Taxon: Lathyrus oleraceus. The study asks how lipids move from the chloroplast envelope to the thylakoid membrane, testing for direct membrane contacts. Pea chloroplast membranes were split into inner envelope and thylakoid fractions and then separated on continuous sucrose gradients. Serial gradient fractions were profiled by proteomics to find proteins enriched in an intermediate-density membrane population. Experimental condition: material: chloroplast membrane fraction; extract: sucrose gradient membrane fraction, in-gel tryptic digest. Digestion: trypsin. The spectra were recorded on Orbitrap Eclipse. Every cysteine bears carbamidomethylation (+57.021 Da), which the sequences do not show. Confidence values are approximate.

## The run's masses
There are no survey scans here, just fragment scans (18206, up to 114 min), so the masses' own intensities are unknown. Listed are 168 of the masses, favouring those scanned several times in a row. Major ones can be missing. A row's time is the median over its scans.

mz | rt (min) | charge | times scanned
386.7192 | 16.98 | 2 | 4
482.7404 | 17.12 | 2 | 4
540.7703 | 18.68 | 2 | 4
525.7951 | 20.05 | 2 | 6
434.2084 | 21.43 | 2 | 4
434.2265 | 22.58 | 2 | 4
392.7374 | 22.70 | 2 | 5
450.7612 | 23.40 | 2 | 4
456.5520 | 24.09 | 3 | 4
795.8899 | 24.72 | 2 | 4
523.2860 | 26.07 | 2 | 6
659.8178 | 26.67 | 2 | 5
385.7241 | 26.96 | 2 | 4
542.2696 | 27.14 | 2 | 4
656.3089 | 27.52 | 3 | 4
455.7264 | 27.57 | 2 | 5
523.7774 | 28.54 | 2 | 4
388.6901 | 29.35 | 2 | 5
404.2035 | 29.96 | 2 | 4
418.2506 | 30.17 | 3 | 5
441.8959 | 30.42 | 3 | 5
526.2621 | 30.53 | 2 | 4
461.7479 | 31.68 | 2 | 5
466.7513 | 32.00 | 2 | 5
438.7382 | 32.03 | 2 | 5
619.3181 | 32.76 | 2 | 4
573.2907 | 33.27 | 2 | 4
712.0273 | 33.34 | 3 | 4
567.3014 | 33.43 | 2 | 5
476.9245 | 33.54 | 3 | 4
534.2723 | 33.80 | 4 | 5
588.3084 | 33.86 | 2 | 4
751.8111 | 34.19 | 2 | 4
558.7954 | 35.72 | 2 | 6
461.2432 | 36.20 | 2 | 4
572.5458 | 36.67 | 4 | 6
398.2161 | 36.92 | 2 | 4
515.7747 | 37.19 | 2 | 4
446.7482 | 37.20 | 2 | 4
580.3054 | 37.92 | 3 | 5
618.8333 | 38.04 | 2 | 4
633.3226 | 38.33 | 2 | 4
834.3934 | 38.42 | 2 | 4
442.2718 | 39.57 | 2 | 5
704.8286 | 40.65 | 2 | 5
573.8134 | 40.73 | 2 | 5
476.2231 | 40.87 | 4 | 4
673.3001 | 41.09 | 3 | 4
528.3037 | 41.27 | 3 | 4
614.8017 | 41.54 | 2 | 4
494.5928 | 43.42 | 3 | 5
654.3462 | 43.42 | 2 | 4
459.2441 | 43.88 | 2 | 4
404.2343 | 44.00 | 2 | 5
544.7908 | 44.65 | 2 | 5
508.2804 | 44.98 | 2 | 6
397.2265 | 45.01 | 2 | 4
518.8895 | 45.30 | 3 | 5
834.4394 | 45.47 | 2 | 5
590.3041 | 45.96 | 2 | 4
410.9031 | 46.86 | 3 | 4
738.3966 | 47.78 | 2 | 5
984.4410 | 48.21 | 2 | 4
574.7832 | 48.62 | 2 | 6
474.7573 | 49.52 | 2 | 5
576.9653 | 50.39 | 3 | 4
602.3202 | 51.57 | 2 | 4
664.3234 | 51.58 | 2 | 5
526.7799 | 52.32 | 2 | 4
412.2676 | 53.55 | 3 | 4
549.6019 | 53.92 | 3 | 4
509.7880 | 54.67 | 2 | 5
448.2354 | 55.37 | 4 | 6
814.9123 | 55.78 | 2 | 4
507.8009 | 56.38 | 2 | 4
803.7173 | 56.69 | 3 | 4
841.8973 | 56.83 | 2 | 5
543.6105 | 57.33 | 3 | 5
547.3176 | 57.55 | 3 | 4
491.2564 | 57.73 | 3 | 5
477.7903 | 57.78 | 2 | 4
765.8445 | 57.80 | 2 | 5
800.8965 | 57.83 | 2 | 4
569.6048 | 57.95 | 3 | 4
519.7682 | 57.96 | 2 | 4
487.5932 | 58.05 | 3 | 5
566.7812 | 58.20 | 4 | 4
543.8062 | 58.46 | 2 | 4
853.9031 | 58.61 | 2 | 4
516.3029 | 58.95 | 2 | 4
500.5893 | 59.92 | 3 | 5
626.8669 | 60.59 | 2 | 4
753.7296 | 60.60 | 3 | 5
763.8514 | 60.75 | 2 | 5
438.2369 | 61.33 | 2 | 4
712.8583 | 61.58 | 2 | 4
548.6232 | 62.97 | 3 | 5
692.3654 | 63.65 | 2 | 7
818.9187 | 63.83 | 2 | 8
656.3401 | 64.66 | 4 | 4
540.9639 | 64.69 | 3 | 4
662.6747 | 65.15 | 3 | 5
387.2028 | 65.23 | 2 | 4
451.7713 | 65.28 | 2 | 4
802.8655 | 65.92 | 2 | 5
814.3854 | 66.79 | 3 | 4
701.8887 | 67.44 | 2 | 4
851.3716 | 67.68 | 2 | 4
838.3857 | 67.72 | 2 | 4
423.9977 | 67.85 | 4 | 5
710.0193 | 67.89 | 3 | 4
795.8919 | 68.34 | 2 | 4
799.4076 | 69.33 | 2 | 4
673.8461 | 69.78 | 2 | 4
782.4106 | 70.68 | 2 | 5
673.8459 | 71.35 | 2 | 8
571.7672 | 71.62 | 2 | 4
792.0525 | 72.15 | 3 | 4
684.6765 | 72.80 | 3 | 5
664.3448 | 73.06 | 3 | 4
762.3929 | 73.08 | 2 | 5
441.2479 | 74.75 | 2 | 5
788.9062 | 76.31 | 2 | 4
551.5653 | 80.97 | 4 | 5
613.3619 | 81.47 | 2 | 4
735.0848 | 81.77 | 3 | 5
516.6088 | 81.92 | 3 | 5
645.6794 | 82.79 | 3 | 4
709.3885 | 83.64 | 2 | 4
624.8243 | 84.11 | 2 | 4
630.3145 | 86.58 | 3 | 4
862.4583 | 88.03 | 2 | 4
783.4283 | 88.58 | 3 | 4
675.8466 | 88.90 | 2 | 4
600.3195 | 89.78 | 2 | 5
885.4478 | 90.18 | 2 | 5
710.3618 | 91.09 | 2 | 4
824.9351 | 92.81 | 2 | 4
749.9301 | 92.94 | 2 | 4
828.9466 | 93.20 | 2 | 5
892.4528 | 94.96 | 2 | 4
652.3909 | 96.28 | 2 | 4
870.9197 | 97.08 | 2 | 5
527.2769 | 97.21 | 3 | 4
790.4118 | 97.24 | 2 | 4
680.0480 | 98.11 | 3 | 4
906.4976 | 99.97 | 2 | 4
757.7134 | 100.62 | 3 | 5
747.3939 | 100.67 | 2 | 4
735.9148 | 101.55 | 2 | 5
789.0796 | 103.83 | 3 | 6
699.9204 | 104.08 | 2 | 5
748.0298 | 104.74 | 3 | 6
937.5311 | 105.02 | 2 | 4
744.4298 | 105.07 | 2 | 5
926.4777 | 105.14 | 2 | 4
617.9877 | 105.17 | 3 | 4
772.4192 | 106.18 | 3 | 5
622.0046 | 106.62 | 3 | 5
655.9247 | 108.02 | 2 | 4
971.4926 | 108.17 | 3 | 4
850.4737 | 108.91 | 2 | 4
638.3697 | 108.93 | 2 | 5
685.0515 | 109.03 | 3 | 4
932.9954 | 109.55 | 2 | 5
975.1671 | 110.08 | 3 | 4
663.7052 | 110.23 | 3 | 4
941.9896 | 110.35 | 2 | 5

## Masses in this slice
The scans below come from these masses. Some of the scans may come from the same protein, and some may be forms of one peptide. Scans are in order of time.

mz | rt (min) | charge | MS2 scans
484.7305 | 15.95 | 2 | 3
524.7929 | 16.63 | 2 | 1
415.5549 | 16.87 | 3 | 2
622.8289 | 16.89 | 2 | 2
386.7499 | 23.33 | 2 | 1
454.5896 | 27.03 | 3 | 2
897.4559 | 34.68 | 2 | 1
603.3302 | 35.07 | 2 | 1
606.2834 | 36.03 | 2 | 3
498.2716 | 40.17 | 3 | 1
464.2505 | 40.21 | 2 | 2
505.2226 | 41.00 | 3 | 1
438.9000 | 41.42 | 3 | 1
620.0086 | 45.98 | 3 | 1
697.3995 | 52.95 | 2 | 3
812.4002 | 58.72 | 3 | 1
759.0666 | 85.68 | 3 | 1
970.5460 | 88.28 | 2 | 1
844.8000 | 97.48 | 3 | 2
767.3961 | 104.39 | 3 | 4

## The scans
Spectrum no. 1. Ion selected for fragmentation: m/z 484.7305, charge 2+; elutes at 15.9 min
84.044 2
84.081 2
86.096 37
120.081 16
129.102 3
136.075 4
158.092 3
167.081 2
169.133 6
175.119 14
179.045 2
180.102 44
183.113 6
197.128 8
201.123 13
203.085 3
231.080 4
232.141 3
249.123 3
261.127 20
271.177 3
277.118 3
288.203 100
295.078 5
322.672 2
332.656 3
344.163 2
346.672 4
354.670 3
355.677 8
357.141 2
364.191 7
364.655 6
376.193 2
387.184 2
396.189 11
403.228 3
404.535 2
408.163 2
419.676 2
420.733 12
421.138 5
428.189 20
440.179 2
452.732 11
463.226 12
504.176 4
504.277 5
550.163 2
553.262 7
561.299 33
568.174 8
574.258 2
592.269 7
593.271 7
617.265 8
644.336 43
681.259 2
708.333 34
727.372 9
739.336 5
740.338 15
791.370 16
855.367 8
Candidate: IM[Oxidation]M[Oxidation]GTDIR
Match probability: 99%
Interpreted peaks: 86.096 (Imm-L/I); 158.092 (y1-NH3); 175.119 (y1); 197.128 (b2-CH4SO); 261.127 (b2); 271.177 (y2-NH3); 288.203 (y2); 295.078 (internal M[Oxidation]M[Oxidation]); 322.672 (y6-CH4SO²⁺); 344.163 (b3-CH4SO); 354.670 (y6²⁺); 387.184 (internal GTDI); 396.189 (y7-CH4SO²⁺); 403.228 (y3); 408.163 (b3); 419.676 (y7-NH3²⁺); 421.138 (internal M[Oxidation]GTD); 428.189 (y7²⁺); 452.732 (p-CH4SO²⁺); 504.277 (y4); 561.299 (y5); 644.336 (y6-CH4SO); 681.259 (b6); 708.333 (y6); 791.370 (y7-CH4SO); 855.367 (y7)

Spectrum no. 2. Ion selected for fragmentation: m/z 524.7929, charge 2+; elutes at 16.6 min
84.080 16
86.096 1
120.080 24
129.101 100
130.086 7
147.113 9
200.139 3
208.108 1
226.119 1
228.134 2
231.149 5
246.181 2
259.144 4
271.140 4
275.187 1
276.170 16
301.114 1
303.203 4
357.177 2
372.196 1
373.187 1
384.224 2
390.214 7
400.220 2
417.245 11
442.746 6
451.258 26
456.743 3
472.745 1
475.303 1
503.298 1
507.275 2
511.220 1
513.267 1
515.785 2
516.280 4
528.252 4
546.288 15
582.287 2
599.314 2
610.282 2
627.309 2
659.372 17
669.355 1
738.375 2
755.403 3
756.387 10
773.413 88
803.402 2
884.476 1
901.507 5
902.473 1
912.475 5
Candidate: FKNIENGVK
Match probability: 99%
Interpreted peaks: 84.080 (Imm-K-NH3); 86.096 (Imm-L/I); 120.080 (Imm-F); 129.101 (y1-H2O); 130.086 (y1-NH3); 147.113 (y1); 200.139 (internal NI-CO); 228.134 (internal NI); 246.181 (y2); 259.144 (b2-NH3); 271.140 (internal NGV); 276.170 (b2); 301.114 (internal ENG); 303.203 (y3); 357.177 (internal NIE); 373.187 (b3-NH3); 390.214 (b3); 400.220 (y4-NH3); 417.245 (y4); 442.746 (y8-NH3²⁺); 451.258 (y8²⁺); 475.303 (a4); 503.298 (b4); 515.785 (p-H2O²⁺); 516.280 (p-NH3²⁺); 546.288 (y5); 659.372 (y6); 755.403 (y7-H2O); 756.387 (y7-NH3); 773.413 (y7); 803.402 (b7); 901.507 (y8); 902.473 (b8)

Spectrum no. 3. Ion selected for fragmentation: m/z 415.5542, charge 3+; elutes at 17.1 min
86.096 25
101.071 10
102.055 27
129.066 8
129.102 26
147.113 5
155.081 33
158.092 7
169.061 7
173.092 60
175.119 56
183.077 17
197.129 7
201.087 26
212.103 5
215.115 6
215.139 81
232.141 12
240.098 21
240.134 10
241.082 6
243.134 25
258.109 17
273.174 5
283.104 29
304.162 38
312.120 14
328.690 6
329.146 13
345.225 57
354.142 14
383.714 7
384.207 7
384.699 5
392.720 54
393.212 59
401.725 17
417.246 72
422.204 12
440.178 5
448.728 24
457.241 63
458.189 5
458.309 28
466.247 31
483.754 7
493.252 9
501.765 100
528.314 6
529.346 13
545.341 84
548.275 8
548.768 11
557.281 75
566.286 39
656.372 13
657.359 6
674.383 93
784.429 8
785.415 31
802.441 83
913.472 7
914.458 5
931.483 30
Candidate: LEAEQEKLER
Match probability: 99%
Interpreted peaks: 86.096 (Imm-L/I); 101.071 (Imm-Q); 102.055 (Imm-E); 158.092 (y1-NH3); 173.092 (internal EA-CO); 175.119 (y1); 183.077 (internal EA-H2O); 201.087 (internal EA); 215.139 (a2); 240.098 (internal EQ-H2O); 243.134 (b2); 258.109 (internal EQ); 273.174 (y4²⁺); 304.162 (y2); 328.690 (y5-H2O²⁺); 329.146 (internal AEQ); 392.720 (y6-H2O²⁺); 393.212 (y6-NH3²⁺); 401.725 (y6²⁺); 417.246 (y3); 457.241 (y7-H2O²⁺); 458.189 (internal EAEQ); 466.247 (y7²⁺); 493.252 (y8-NH3²⁺); 501.765 (y8²⁺); 528.314 (y4-NH3); 545.341 (y4); 557.281 (y9-H2O²⁺); 566.286 (y9²⁺); 656.372 (y5-H2O); 657.359 (y5-NH3); 674.383 (y5); 784.429 (y6-H2O); 785.415 (y6-NH3); 802.441 (y6); 913.472 (y7-H2O); 914.458 (y7-NH3); 931.483 (y7)

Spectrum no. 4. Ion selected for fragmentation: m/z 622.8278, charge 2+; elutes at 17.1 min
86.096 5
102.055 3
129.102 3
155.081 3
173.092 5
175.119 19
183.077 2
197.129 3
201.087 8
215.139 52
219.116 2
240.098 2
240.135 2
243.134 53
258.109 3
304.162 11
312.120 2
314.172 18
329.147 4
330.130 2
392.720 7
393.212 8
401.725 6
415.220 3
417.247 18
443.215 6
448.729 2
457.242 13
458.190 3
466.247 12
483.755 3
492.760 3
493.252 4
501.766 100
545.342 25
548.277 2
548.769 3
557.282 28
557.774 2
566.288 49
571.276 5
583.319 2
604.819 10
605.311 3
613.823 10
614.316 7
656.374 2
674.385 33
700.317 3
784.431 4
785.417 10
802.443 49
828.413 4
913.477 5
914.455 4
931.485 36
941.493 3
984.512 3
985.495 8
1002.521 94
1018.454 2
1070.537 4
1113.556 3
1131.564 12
The same neutral mass as scan 3, at another charge and at about the same time. Shared peaks include that scan's y4, y5, y6, y6²⁺, y7, y7²⁺, y8²⁺ and y9²⁺.
Candidate: LEAEQEKLER
Match probability: 99%
Interpreted peaks: 86.096 (Imm-L/I); 102.055 (Imm-E); 173.092 (internal EA-CO); 175.119 (y1); 183.077 (internal EA-H2O); 201.087 (internal EA); 215.139 (a2); 240.098 (internal EQ-H2O); 243.134 (b2); 258.109 (internal EQ); 304.162 (y2); 312.120 (internal EAE-H2O); 314.172 (b3); 329.147 (internal AEQ); 330.130 (internal EAE); 392.720 (y6-H2O²⁺); 393.212 (y6-NH3²⁺); 401.725 (y6²⁺); 415.220 (a4); 417.247 (y3); 443.215 (b4); 457.242 (y7-H2O²⁺); 458.190 (internal EAEQ); 466.247 (y7²⁺); 492.760 (y8-H2O²⁺); 493.252 (y8-NH3²⁺); 501.766 (y8²⁺); 545.342 (y4); 557.282 (y9-H2O²⁺); 557.774 (y9-NH3²⁺); 566.288 (y9²⁺); 571.276 (b5); 613.823 (p-H2O²⁺); 614.316 (p-NH3²⁺); 656.374 (y5-H2O); 674.385 (y5); 700.317 (b6); 784.431 (y6-H2O); 785.417 (y6-NH3); 802.443 (y6); 828.413 (b7); 913.477 (y7-H2O); 914.455 (y7-NH3); 931.485 (y7); 941.493 (b8); 984.512 (y8-H2O); 985.495 (y8-NH3); 1002.521 (y8); 1070.537 (b9); 1113.556 (y9-H2O); 1131.564 (y9)

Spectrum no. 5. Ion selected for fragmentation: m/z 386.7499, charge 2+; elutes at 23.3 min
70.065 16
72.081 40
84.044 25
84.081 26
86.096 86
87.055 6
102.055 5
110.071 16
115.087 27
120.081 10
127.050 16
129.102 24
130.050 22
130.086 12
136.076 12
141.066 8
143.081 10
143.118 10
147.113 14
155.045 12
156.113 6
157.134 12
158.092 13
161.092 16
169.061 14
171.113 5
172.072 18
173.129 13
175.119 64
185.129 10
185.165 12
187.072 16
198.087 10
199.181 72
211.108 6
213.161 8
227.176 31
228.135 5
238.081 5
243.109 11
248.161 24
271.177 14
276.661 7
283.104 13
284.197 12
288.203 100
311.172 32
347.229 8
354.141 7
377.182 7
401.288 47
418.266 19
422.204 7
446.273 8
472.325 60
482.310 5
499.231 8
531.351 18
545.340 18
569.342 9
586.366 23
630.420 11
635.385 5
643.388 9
Candidate: AAVLAVTK
Match probability: 99%
Interpreted peaks: 72.081 (Imm-V); 84.081 (Imm-K-NH3); 86.096 (Imm-L/I); 115.087 (a2); 129.102 (y1-H2O); 130.086 (y1-NH3); 143.081 (b2); 147.113 (y1); 248.161 (y2); 284.197 (internal AVL); 347.229 (y3); 418.266 (y4); 531.351 (y5); 630.420 (y6)
Looks chimeric with: EGNAIIR [z=2] - 175.119 (y1); 187.072 (b2); 288.203 (y2); 401.288 (y3); 472.325 (y4); 586.366 (y5); 643.388 (y6)

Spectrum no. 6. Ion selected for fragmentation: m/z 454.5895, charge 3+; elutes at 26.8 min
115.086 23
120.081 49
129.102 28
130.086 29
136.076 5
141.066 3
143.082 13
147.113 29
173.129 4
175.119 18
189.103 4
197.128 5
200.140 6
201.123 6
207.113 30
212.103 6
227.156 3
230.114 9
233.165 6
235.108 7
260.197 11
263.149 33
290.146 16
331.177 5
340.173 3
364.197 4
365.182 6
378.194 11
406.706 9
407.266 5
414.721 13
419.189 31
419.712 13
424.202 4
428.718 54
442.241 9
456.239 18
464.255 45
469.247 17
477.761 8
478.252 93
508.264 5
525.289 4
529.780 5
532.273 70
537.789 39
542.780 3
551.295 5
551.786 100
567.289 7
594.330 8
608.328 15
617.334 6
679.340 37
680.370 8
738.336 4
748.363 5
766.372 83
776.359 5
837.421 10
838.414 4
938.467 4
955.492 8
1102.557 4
Candidate: RRPDTETVFLK
Match probability: 99%
Interpreted peaks: 120.081 (Imm-F); 129.102 (y1-H2O); 130.086 (y1-NH3); 147.113 (y1); 173.129 (internal TV-CO); 201.123 (internal TV); 260.197 (y2); 263.149 (b4²⁺); 378.194 (b6²⁺); 407.266 (y3); 419.712 (b7-H2O²⁺); 428.718 (b7²⁺); 469.247 (b8-H2O²⁺); 478.252 (b8²⁺); 508.264 (b4-NH3); 525.289 (b4); 542.780 (b9-H2O²⁺); 551.786 (b9²⁺); 594.330 (y10-H2O²⁺); 608.328 (b10²⁺); 838.414 (b7-H2O); 938.467 (b8-NH3); 955.492 (b8); 1102.557 (b9)

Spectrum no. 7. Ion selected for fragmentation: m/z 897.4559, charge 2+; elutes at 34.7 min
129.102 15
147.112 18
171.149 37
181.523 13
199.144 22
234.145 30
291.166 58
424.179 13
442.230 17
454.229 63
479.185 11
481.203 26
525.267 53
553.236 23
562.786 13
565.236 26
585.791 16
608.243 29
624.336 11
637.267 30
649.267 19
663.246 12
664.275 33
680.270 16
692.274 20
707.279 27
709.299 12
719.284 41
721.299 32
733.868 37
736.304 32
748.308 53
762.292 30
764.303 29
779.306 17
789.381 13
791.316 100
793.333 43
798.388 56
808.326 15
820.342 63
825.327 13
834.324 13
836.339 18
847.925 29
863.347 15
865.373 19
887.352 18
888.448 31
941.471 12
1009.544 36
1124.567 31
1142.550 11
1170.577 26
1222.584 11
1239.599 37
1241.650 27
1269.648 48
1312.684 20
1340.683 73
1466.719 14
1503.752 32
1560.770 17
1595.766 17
Candidate: VVENIDDRTQVAYGSK
Match probability: 99%
Interpreted peaks: 129.102 (y1-H2O); 147.112 (y1); 171.149 (a2); 199.144 (b2); 234.145 (y2); 291.166 (y3); 442.230 (b4); 454.229 (y4); 525.267 (y5); 562.786 (y10²⁺); 585.791 (b10²⁺); 624.336 (y6); 733.868 (y13²⁺); 789.381 (y14-H2O²⁺); 798.388 (y14²⁺); 847.925 (y15²⁺); 888.448 (p-H2O²⁺); 941.471 (b8); 1009.544 (y9); 1124.567 (y10); 1170.577 (b10); 1222.584 (y11-NH3); 1239.599 (y11); 1241.650 (a11); 1269.648 (b11); 1312.684 (a12); 1340.683 (b12); 1466.719 (y13); 1503.752 (b13); 1560.770 (b14); 1595.766 (y14)

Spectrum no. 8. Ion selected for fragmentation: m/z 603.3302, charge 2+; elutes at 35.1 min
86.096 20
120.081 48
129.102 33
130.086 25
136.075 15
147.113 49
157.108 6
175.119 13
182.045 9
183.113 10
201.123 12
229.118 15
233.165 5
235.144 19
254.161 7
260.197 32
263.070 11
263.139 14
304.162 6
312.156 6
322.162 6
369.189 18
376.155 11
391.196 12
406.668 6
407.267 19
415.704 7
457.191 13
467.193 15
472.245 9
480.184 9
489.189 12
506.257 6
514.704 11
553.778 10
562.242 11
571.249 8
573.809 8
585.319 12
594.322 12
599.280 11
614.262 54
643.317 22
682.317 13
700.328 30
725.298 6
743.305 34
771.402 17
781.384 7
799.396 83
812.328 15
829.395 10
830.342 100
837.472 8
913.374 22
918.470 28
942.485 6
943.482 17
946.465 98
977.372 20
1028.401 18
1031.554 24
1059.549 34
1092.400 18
Relative to scan 6, the neutral mass is about 156.10 Da lighter. Shared peaks include scan 6's y1, y2 and y3. Shifted by that mass: scan 6's b4 to 369.189 (b3 here), b8 to 799.396 (b7 here), b9 to 946.465 (b8 here).
Candidate: RPDTETVFLK
Match probability: 99%
Interpreted peaks: 86.096 (Imm-L/I); 120.081 (Imm-F); 129.102 (y1-H2O); 130.086 (y1-NH3); 147.113 (y1); 183.113 (internal TV-H2O); 201.123 (internal TV); 254.161 (b2); 260.197 (y2); 369.189 (b3); 391.196 (b7-H2O²⁺); 407.267 (y3); 594.322 (p-H2O²⁺); 599.280 (b5); 682.317 (b6-H2O); 700.328 (b6); 771.402 (a7); 781.384 (b7-H2O); 799.396 (b7); 837.472 (y7); 918.470 (a8); 946.465 (b8); 1031.554 (a9); 1059.549 (b9)
Looks chimeric with: LDM[Oxidation]SEYM[Oxidation]ER [z=2] - 175.119 (y1); 229.118 (b2); 304.162 (y2); 376.155 (b3); 614.262 (y4); 743.305 (y5); 977.372 (y7); 1092.400 (y8)

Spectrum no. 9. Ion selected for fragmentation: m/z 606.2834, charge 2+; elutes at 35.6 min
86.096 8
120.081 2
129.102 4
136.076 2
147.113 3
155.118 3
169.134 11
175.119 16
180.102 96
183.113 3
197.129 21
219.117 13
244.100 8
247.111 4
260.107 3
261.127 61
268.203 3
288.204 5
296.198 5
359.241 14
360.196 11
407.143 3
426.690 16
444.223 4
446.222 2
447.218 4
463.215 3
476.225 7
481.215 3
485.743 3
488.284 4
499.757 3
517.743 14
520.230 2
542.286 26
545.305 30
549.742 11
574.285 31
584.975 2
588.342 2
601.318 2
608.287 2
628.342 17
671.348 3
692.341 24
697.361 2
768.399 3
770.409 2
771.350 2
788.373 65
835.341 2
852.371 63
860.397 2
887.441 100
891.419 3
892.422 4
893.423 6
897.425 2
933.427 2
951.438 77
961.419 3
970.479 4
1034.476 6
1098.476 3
Candidate: LM[Oxidation]VCM[Oxidation]GEALR
Match probability: 99%
Interpreted peaks: 86.096 (Imm-L/I); 175.119 (y1); 197.129 (b2-CH4SO); 219.117 (internal M[Oxidation]V-CO); 247.111 (internal M[Oxidation]V); 260.107 (internal VC); 261.127 (b2); 288.204 (y2); 296.198 (b3-CH4SO); 359.241 (y3); 360.196 (b3); 407.143 (internal M[Oxidation]VC); 426.690 (y7²⁺); 444.223 (y8-CH4SO²⁺); 476.225 (y8²⁺); 488.284 (y4); 517.743 (y9-CH4SO²⁺); 520.230 (b4); 545.305 (y5); 549.742 (y9²⁺); 574.285 (p-CH4SO²⁺); 628.342 (y6-CH4SO); 692.341 (y6); 788.373 (y7-CH4SO); 835.341 (y7-NH3); 852.371 (y7); 887.441 (y8-CH4SO); 933.427 (y8-H2O); 951.438 (y8); 1034.476 (y9-CH4SO); 1098.476 (y9)

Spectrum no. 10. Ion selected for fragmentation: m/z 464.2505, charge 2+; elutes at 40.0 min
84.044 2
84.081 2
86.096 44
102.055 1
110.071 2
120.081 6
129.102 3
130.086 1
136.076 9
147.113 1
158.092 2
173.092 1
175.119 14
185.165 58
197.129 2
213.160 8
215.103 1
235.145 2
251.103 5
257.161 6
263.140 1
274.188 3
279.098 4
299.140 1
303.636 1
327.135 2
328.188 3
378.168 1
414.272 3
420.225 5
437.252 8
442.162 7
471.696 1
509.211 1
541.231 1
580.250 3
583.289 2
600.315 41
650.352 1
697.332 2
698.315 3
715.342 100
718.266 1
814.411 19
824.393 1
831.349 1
Candidate: LVDYYVR
Match probability: 99%
Interpreted peaks: 86.096 (Imm-L/I); 136.076 (Imm-Y); 158.092 (y1-NH3); 175.119 (y1); 185.165 (a2); 213.160 (b2); 215.103 (internal VD); 235.145 (internal YV-CO); 251.103 (internal DY-CO); 257.161 (y2-NH3); 263.140 (internal YV); 274.188 (y2); 279.098 (internal DY); 299.140 (internal YY-CO); 327.135 (internal YY); 328.188 (b3); 378.168 (internal VDY); 420.225 (y3-NH3); 437.252 (y3); 442.162 (internal DYY); 541.231 (internal VDYY); 583.289 (y4-NH3); 600.315 (y4); 697.332 (y5-H2O); 698.315 (y5-NH3); 715.342 (y5); 814.411 (y6)

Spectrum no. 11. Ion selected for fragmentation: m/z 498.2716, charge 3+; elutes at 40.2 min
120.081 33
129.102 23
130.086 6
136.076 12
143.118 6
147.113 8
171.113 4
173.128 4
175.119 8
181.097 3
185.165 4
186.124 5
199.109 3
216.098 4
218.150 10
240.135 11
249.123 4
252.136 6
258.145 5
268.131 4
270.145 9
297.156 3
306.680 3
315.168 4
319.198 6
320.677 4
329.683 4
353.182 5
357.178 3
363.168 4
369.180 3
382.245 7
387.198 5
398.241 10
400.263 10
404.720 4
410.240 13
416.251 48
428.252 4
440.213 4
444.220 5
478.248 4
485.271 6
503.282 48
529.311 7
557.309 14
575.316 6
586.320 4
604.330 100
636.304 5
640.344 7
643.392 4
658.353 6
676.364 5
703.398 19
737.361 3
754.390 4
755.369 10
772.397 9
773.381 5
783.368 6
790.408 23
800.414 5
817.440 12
Candidate: EKGIFTNVTSPTAK
Match probability: 99%
Interpreted peaks: 120.081 (Imm-F); 129.102 (y1-H2O); 130.086 (y1-NH3); 143.118 (internal GI-CO); 147.113 (y1); 171.113 (internal GI); 181.097 (internal PT-H2O); 186.124 (internal KG); 199.109 (internal PT); 216.098 (internal TN); 218.150 (y2); 240.135 (b2-H2O); 249.123 (internal FT); 252.136 (internal PTA-H2O); 258.145 (b2); 270.145 (internal PTA); 297.156 (b3-H2O); 315.168 (b3); 319.198 (y3); 329.683 (b6-H2O²⁺); 357.178 (internal SPTA); 363.168 (internal FTN); 387.198 (b7-NH3²⁺); 398.241 (y4-H2O); 410.240 (b4-H2O); 416.251 (y4); 428.252 (b4); 485.271 (y5-H2O); 503.282 (y5); 557.309 (b5-H2O); 575.316 (b5); 586.320 (y6-H2O); 604.330 (y6); 658.353 (b6-H2O); 676.364 (b6); 703.398 (y7); 772.397 (b7-H2O); 773.381 (b7-NH3); 790.408 (b7); 800.414 (y8-NH3); 817.440 (y8)

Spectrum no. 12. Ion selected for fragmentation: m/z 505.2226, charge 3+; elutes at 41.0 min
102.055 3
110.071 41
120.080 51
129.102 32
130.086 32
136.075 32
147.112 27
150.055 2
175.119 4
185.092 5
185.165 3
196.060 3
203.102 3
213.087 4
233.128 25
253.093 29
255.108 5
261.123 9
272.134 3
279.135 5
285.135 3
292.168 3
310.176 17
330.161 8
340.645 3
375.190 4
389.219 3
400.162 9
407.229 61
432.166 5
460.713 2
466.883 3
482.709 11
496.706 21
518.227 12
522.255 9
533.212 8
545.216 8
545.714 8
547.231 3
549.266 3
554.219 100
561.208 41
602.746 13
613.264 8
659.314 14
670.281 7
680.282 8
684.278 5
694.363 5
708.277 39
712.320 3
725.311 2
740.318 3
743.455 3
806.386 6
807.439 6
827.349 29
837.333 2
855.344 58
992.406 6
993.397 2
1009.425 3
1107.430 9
Candidate: DRCEFFHDPYK
Match probability: 99%
Interpreted peaks: 102.055 (Imm-E); 110.071 (Imm-H); 120.080 (Imm-F); 129.102 (y1-H2O); 130.086 (y1-NH3); 136.075 (Imm-Y); 147.112 (y1); 185.092 (internal DP-CO); 213.087 (internal DP); 233.128 (internal PY-CO); 253.093 (internal HD); 255.108 (b2-NH3); 261.123 (internal PY); 272.134 (b2); 285.135 (internal FH); 292.168 (y2-H2O); 310.176 (y2); 330.161 (y5²⁺); 389.219 (y3-H2O); 400.162 (internal FHD); 407.229 (y3); 432.166 (b3); 466.883 (y10³⁺); 496.706 (b7²⁺); 522.255 (y4); 533.212 (a4); 545.216 (b8-H2O²⁺); 545.714 (b8-H2O²⁺+i); 547.231 (internal FFHD); 554.219 (b8²⁺); 561.208 (b4); 602.746 (b9²⁺); 659.314 (y5); 680.282 (a5); 684.278 (b10²⁺); 708.277 (b5); 806.386 (y6); 827.349 (a6); 837.333 (b6-H2O); 855.344 (b6); 992.406 (b7); 1107.430 (b8)

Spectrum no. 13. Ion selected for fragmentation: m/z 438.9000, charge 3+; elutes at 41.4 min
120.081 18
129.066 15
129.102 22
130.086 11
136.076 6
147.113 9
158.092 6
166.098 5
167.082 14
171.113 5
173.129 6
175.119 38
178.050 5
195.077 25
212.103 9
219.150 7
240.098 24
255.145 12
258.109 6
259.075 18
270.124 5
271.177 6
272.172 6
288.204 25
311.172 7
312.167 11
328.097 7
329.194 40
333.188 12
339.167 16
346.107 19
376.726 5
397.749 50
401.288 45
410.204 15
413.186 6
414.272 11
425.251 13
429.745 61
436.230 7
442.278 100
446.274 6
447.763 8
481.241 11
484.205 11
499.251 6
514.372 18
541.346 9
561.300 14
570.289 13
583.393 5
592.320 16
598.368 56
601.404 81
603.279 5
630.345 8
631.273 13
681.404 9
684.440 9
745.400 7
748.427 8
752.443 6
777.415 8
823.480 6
Candidate: EQVAAAM[Oxidation]GVLGPR
Match probability: 99%
Interpreted peaks: 158.092 (y1-NH3); 175.119 (y1); 240.098 (b2-H2O); 255.145 (y2-NH3); 258.109 (b2); 271.177 (y5²⁺); 272.172 (y2); 312.167 (y3-NH3); 329.194 (y3); 339.167 (b3-H2O); 410.204 (b4-H2O); 425.251 (y4-NH3); 442.278 (y4); 481.241 (b5-H2O); 499.251 (b5); 541.346 (y5); 570.289 (b6); 598.368 (y6); 681.404 (y7-CH4SO); 745.400 (y7); 752.443 (y8-CH4SO); 823.480 (y9-CH4SO)

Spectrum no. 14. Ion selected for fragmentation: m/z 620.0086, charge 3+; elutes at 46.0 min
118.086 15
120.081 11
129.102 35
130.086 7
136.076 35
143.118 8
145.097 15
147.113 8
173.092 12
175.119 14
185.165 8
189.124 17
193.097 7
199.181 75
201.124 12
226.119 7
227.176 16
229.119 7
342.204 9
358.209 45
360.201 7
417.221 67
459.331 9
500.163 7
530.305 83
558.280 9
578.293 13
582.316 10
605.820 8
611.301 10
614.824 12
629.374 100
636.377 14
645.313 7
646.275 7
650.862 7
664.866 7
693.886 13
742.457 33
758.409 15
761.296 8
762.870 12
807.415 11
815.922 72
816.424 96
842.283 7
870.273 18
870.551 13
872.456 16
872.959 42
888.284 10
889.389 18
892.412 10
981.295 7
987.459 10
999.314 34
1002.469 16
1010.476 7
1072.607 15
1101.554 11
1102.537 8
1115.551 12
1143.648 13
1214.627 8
Candidate: no confident match

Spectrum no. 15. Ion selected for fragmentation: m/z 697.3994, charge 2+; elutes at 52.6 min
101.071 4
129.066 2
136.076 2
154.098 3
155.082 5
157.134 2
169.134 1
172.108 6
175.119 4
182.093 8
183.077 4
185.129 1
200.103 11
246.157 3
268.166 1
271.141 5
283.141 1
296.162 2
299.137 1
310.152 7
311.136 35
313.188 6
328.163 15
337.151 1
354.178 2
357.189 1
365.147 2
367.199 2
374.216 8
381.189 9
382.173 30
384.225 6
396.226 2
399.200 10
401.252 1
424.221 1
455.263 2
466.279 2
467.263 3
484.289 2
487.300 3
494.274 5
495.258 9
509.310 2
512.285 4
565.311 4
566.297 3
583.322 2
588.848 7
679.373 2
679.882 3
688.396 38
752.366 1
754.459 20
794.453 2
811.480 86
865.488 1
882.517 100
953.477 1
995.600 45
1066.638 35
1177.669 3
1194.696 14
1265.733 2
Candidate: QAQALAGGPLIQAR
Match probability: 99%
Interpreted peaks: 101.071 (a1); 129.066 (internal AG); 155.082 (internal GP); 157.134 (internal AL-CO); 172.108 (a2); 175.119 (y1); 182.093 (b2-H2O); 183.077 (b2-NH3); 185.129 (internal AL); 200.103 (b2); 246.157 (y2); 268.166 (internal GPL); 271.141 (internal AQA); 283.141 (internal AGGP); 310.152 (b3-H2O); 311.136 (b3-NH3); 313.188 (internal QAL); 328.163 (b3); 357.189 (y3-NH3); 374.216 (y3); 381.189 (b4-H2O); 382.173 (b4-NH3); 384.225 (internal AQAL); 399.200 (b4); 484.289 (a5); 487.300 (y4); 494.274 (b5-H2O); 495.258 (b5-NH3); 512.285 (b5); 565.311 (b6-H2O); 566.297 (b6-NH3); 583.322 (b6); 688.396 (p-H2O²⁺); 754.459 (y7); 794.453 (y8-NH3); 811.480 (y8); 865.488 (y9-NH3); 882.517 (y9); 995.600 (y10); 1066.638 (y11); 1177.669 (y12-NH3); 1194.696 (y12); 1265.733 (y13)

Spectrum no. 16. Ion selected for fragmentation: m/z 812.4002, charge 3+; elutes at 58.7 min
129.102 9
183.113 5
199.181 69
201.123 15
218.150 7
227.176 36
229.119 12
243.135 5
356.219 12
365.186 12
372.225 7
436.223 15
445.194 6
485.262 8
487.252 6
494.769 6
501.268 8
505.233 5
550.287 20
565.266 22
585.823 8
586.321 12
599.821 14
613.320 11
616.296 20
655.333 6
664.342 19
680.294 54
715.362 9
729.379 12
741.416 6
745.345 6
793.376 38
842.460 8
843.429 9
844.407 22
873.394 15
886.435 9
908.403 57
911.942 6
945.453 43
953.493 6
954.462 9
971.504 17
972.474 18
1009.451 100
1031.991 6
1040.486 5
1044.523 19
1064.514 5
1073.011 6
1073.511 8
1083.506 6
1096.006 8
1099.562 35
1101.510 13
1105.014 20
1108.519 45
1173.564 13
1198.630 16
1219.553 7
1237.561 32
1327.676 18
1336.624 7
Candidate: LLEEQKTEQVEVTDIDEAM[Oxidation]AK
Match probability: 99%
Interpreted peaks: 129.102 (y1-H2O); 199.181 (a2); 201.123 (y2-NH3); 218.150 (y2); 227.176 (b2); 229.119 (internal VE); 243.135 (internal LE); 356.219 (b3); 365.186 (y3); 372.225 (y4-CH4SO); 436.223 (y4); 445.194 (internal EVTD); 485.262 (b4); 487.252 (internal EQKT); 501.268 (y5-CH4SO); 505.233 (y9²⁺); 550.287 (b9²⁺); 565.266 (y5); 599.821 (b10²⁺); 613.320 (b5); 616.296 (y6-CH4SO); 655.333 (b11-H2O²⁺); 664.342 (b11²⁺); 680.294 (y6); 729.379 (y7-CH4SO); 741.416 (b6); 793.376 (y7); 842.460 (b7); 844.407 (y8-CH4SO); 908.403 (y8); 911.942 (y16²⁺); 945.453 (y9-CH4SO); 953.493 (b8-H2O); 971.504 (b8); 1009.451 (y9); 1040.486 (y18²⁺); 1044.523 (y10-CH4SO); 1073.011 (y19-CH4SO²⁺); 1073.511 (y19-CH4SO²⁺+i); 1096.006 (y19-H2O²⁺); 1099.562 (b9); 1105.014 (y19²⁺); 1108.519 (y10); 1173.564 (y11-CH4SO); 1198.630 (b10); 1219.553 (y11-H2O); 1237.561 (y11); 1327.676 (b11); 1336.624 (y12)

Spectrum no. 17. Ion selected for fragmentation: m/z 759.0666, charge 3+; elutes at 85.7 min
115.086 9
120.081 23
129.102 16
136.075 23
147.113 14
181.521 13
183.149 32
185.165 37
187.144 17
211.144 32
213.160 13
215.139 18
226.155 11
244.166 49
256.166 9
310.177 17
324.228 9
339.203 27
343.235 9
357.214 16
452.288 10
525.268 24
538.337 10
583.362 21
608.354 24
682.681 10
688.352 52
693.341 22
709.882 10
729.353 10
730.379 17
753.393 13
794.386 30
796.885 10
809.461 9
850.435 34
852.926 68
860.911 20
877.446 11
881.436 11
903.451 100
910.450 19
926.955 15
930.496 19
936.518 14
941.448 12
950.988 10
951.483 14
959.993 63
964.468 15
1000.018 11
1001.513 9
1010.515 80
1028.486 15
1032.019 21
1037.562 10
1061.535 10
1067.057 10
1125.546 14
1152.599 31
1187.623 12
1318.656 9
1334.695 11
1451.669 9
Candidate: AALTITPRPPEFMPLDSGAYK
Match probability: 99%
Interpreted peaks: 115.086 (a2); 120.081 (Imm-F); 129.102 (y1-H2O); 136.075 (Imm-Y); 147.113 (y1); 183.149 (internal PL-CO); 187.144 (internal LT-CO); 211.144 (internal PL); 215.139 (internal LT); 256.166 (b3); 310.177 (y2); 339.203 (b4-H2O); 357.214 (b4); 452.288 (b5-H2O); 525.268 (y5); 753.393 (p-NH3³⁺); 850.435 (y8); 852.926 (y15²⁺); 903.451 (y16²⁺); 950.988 (y17-H2O²⁺); 951.483 (y17-NH3²⁺); 959.993 (y17²⁺); 1001.513 (y18-H2O²⁺); 1010.515 (y18²⁺); 1067.057 (y19²⁺)
Looks chimeric with: KPPFIPEIDDPSFTSLM[Oxidation]GNR [z=3] - 226.155 (b2); 583.362 (b5); 693.341 (y6); 794.386 (y7); 809.461 (b7); 941.448 (y8); 1028.486 (y9); 1037.562 (b9); 1152.599 (b10)

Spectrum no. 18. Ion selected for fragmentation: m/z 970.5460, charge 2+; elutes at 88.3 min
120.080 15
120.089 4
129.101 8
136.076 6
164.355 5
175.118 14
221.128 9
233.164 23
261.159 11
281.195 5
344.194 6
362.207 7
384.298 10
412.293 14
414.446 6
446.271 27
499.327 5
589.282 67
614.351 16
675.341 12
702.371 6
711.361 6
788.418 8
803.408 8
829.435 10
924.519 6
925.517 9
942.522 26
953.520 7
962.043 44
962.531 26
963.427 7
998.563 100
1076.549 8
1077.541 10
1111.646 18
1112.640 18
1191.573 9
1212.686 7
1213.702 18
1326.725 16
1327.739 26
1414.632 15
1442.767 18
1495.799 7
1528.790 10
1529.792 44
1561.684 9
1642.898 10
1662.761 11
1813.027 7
Candidate: KGLLSDNTLPLLNDSALR
Match probability: 99%
Interpreted peaks: 175.118 (y1); 281.195 (b3-H2O); 384.298 (a4); 412.293 (b4); 446.271 (y4); 499.327 (b5); 614.351 (b6); 675.341 (y6); 711.361 (b7-NH3); 788.418 (y7); 829.435 (b8); 924.519 (b9-H2O); 942.522 (b9); 962.043 (p-NH3²⁺); 998.563 (y9); 1111.646 (y10); 1112.640 (y10+i); 1212.686 (y11); 1326.725 (y12); 1327.739 (y12+i); 1528.790 (y14)

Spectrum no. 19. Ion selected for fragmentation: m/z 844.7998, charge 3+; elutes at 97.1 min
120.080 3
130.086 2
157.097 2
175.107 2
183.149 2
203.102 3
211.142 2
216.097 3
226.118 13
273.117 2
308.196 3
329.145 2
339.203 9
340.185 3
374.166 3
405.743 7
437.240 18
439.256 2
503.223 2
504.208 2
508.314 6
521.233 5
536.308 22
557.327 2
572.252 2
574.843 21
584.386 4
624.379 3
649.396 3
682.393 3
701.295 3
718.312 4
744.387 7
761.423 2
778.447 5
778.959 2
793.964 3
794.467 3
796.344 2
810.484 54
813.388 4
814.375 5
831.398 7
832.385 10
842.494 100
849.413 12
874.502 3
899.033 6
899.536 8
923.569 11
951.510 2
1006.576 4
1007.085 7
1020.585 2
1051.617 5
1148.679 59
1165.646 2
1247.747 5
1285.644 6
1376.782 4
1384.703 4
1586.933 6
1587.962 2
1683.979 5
Candidate: TTGNFSQLPPLEVPQLPEALRPK
Match probability: 99%
Interpreted peaks: 120.080 (Imm-F); 130.086 (y1-NH3); 175.107 (a2); 183.149 (internal LP-CO); 203.102 (b2); 211.142 (internal LP); 216.097 (internal SQ); 226.118 (internal PQ); 273.117 (internal TGN); 308.196 (internal LPP); 339.203 (internal QLP); 340.185 (internal PLE); 374.166 (b4); 405.743 (y7²⁺); 437.240 (internal PPLE); 439.256 (internal PLEV); 503.223 (b5-H2O); 504.208 (b5-NH3); 521.233 (b5); 536.308 (internal PPLEV); 574.843 (y10²⁺); 584.386 (y5); 624.379 (y11²⁺); 718.312 (b7-H2O); 793.964 (y14²⁺); 794.467 (y14²⁺+i); 810.484 (y7); 831.398 (b8-H2O); 832.385 (b8-NH3); 842.494 (y15²⁺); 849.413 (b8); 899.033 (y16²⁺); 899.536 (y16²⁺+i); 923.569 (y8); 1006.576 (y18²⁺); 1007.085 (y18²⁺+i); 1051.617 (y9); 1148.679 (y10); 1165.646 (y21²⁺); 1247.747 (y11); 1285.644 (b12); 1376.782 (y12); 1384.703 (b13); 1586.933 (y14); 1683.979 (y15)

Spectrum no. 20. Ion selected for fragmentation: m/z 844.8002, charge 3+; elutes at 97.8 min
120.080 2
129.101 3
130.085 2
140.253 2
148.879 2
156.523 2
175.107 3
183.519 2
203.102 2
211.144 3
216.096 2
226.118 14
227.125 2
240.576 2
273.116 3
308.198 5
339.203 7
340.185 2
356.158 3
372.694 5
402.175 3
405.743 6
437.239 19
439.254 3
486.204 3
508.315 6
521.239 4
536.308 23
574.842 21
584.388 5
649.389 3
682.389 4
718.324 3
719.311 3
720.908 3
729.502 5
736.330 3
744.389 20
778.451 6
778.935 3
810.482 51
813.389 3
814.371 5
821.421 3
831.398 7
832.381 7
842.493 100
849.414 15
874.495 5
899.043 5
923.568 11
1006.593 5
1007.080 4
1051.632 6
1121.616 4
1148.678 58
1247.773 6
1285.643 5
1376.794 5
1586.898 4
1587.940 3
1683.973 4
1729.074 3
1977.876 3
The same precursor as scan 19. Recurring here: that scan's y9, y10, y10²⁺, y12, y15, y15²⁺, y16²⁺ and y18²⁺.
Candidate: TTGNFSQLPPLEVPQLPEALRPK
Match probability: 99%
Interpreted peaks: 120.080 (Imm-F); 129.101 (y1-H2O); 130.085 (y1-NH3); 175.107 (a2); 203.102 (b2); 211.144 (internal LP); 216.096 (internal SQ); 226.118 (internal PQ); 308.198 (internal LPP); 339.203 (internal QLP); 340.185 (internal PLE); 356.158 (b4-H2O); 405.743 (y7²⁺); 437.239 (internal PPLE); 439.254 (internal PLEV); 521.239 (b5); 536.308 (internal PPLEV); 574.842 (y10²⁺); 584.388 (y5); 718.324 (b7-H2O); 719.311 (b7-NH3); 736.330 (b7); 810.482 (y7); 821.421 (a8); 831.398 (b8-H2O); 832.381 (b8-NH3); 842.493 (y15²⁺); 849.414 (b8); 899.043 (y16²⁺); 923.568 (y8); 1006.593 (y18²⁺); 1051.632 (y9); 1148.678 (y10); 1285.643 (b12); 1376.794 (y12); 1586.898 (y14); 1683.973 (y15)

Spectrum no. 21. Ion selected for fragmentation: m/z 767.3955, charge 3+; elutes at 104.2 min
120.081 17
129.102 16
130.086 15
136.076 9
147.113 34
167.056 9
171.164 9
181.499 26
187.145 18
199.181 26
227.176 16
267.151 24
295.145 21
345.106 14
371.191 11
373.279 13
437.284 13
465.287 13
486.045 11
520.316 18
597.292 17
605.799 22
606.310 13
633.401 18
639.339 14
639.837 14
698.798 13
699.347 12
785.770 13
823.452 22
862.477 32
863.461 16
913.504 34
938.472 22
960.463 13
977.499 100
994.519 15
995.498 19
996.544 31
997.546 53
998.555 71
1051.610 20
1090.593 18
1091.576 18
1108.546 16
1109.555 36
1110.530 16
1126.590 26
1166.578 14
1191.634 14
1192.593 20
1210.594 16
Candidate: unassigned

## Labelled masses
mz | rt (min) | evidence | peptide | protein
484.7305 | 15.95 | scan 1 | IM[Oxidation]M[Oxidation]GTDIR | Protein PLASTID TRANSCRIPTIONALLY ACTIVE 12 (A0A9D5H068)
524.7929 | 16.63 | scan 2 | FKNIENGVK | SAM domain-containing protein (A0A9D4WM32)
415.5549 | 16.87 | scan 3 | LEAEQEKLER | Protein PLASTID TRANSCRIPTIONALLY ACTIVE 12 (A0A9D5H068)
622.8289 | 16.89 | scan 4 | LEAEQEKLER | Protein PLASTID TRANSCRIPTIONALLY ACTIVE 12 (A0A9D5H068)
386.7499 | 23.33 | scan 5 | AAVLAVTK | Dipeptidyl aminopeptidase BIII (A0A9D4WCZ0)
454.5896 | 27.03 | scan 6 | RRPDTETVFLK | Protein PLASTID TRANSCRIPTIONALLY ACTIVE 12 (A0A9D5H068)
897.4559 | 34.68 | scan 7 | VVENIDDRTQVAYGSK | Sedoheptulose-1,7-bisphosphatase, chloroplastic (A0A9D4WVP7)
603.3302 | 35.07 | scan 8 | RPDTETVFLK | Protein PLASTID TRANSCRIPTIONALLY ACTIVE 12 (A0A9D5H068)
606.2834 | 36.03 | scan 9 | LM[Oxidation]VCM[Oxidation]GEALR | Sedoheptulose-1,7-bisphosphatase, chloroplastic (A0A9D4WVP7)
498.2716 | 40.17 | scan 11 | EKGIFTNVTSPTAK | Sedoheptulose-1,7-bisphosphatase, chloroplastic (A0A9D4WVP7)
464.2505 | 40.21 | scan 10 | LVDYYVR | Sedoheptulose-1,7-bisphosphatase, chloroplastic (A0A9D4WVP7)
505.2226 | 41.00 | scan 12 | DRCEFFHDPYK | Single-stranded DNA-binding protein WHY1, chloroplastic (A0A9D4XJA7)
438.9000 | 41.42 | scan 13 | EQVAAAM[Oxidation]GVLGPR | Sedoheptulose-1,7-bisphosphatase, chloroplastic (A0A9D4WVP7)
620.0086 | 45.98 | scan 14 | unlabelled | -
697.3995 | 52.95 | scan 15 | QAQALAGGPLIQAR | SAM domain-containing protein (A0A9D4WM32)
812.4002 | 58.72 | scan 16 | LLEEQKTEQVEVTDIDEAM[Oxidation]AK | Protein PLASTID TRANSCRIPTIONALLY ACTIVE 12 (A0A9D5H068)
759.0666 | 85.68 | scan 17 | AALTITPRPPEFMPLDSGAYK | Single-stranded DNA-binding protein WHY1, chloroplastic (A0A9D4XJA7)
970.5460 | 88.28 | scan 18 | KGLLSDNTLPLLNDSALR | SAM domain-containing protein (A0A9D4WM32)
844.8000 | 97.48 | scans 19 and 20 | TTGNFSQLPPLEVPQLPEALRPK | Plastid-lipid-associated protein 6 (A0A9D5A532)
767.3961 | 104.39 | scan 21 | unlabelled | -

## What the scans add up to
- Scans 1, 3, 4, 6, 8 and 16: 5 peptides of Protein PLASTID TRANSCRIPTIONALLY ACTIVE 12 (KIW84_015143, A0A9D5H068). These scans cover residues 241-251, 286-295, 347-354 and 425-445 of its 536 residues.
- Scans 2, 15 and 18: 3 peptides of SAM domain-containing protein (KIW84_052208, A0A9D4WM32). These scans cover residues 33-41, 100-113 and 220-237 of its 270 residues.
- Scans 7, 9, 10, 11 and 13: 5 peptides of Sedoheptulose-1,7-bisphosphatase, chloroplastic (KIW84_053711, A0A9D4WVP7). These scans cover residues 89-98, 203-215, 271-277, 299-312 and 346-361 of its 387 residues.
- Scans 12 and 17: 2 peptides of Single-stranded DNA-binding protein WHY1, chloroplastic (KIW84_043919, A0A9D4XJA7). These scans cover residues 95-115 and 160-170 of its 270 residues.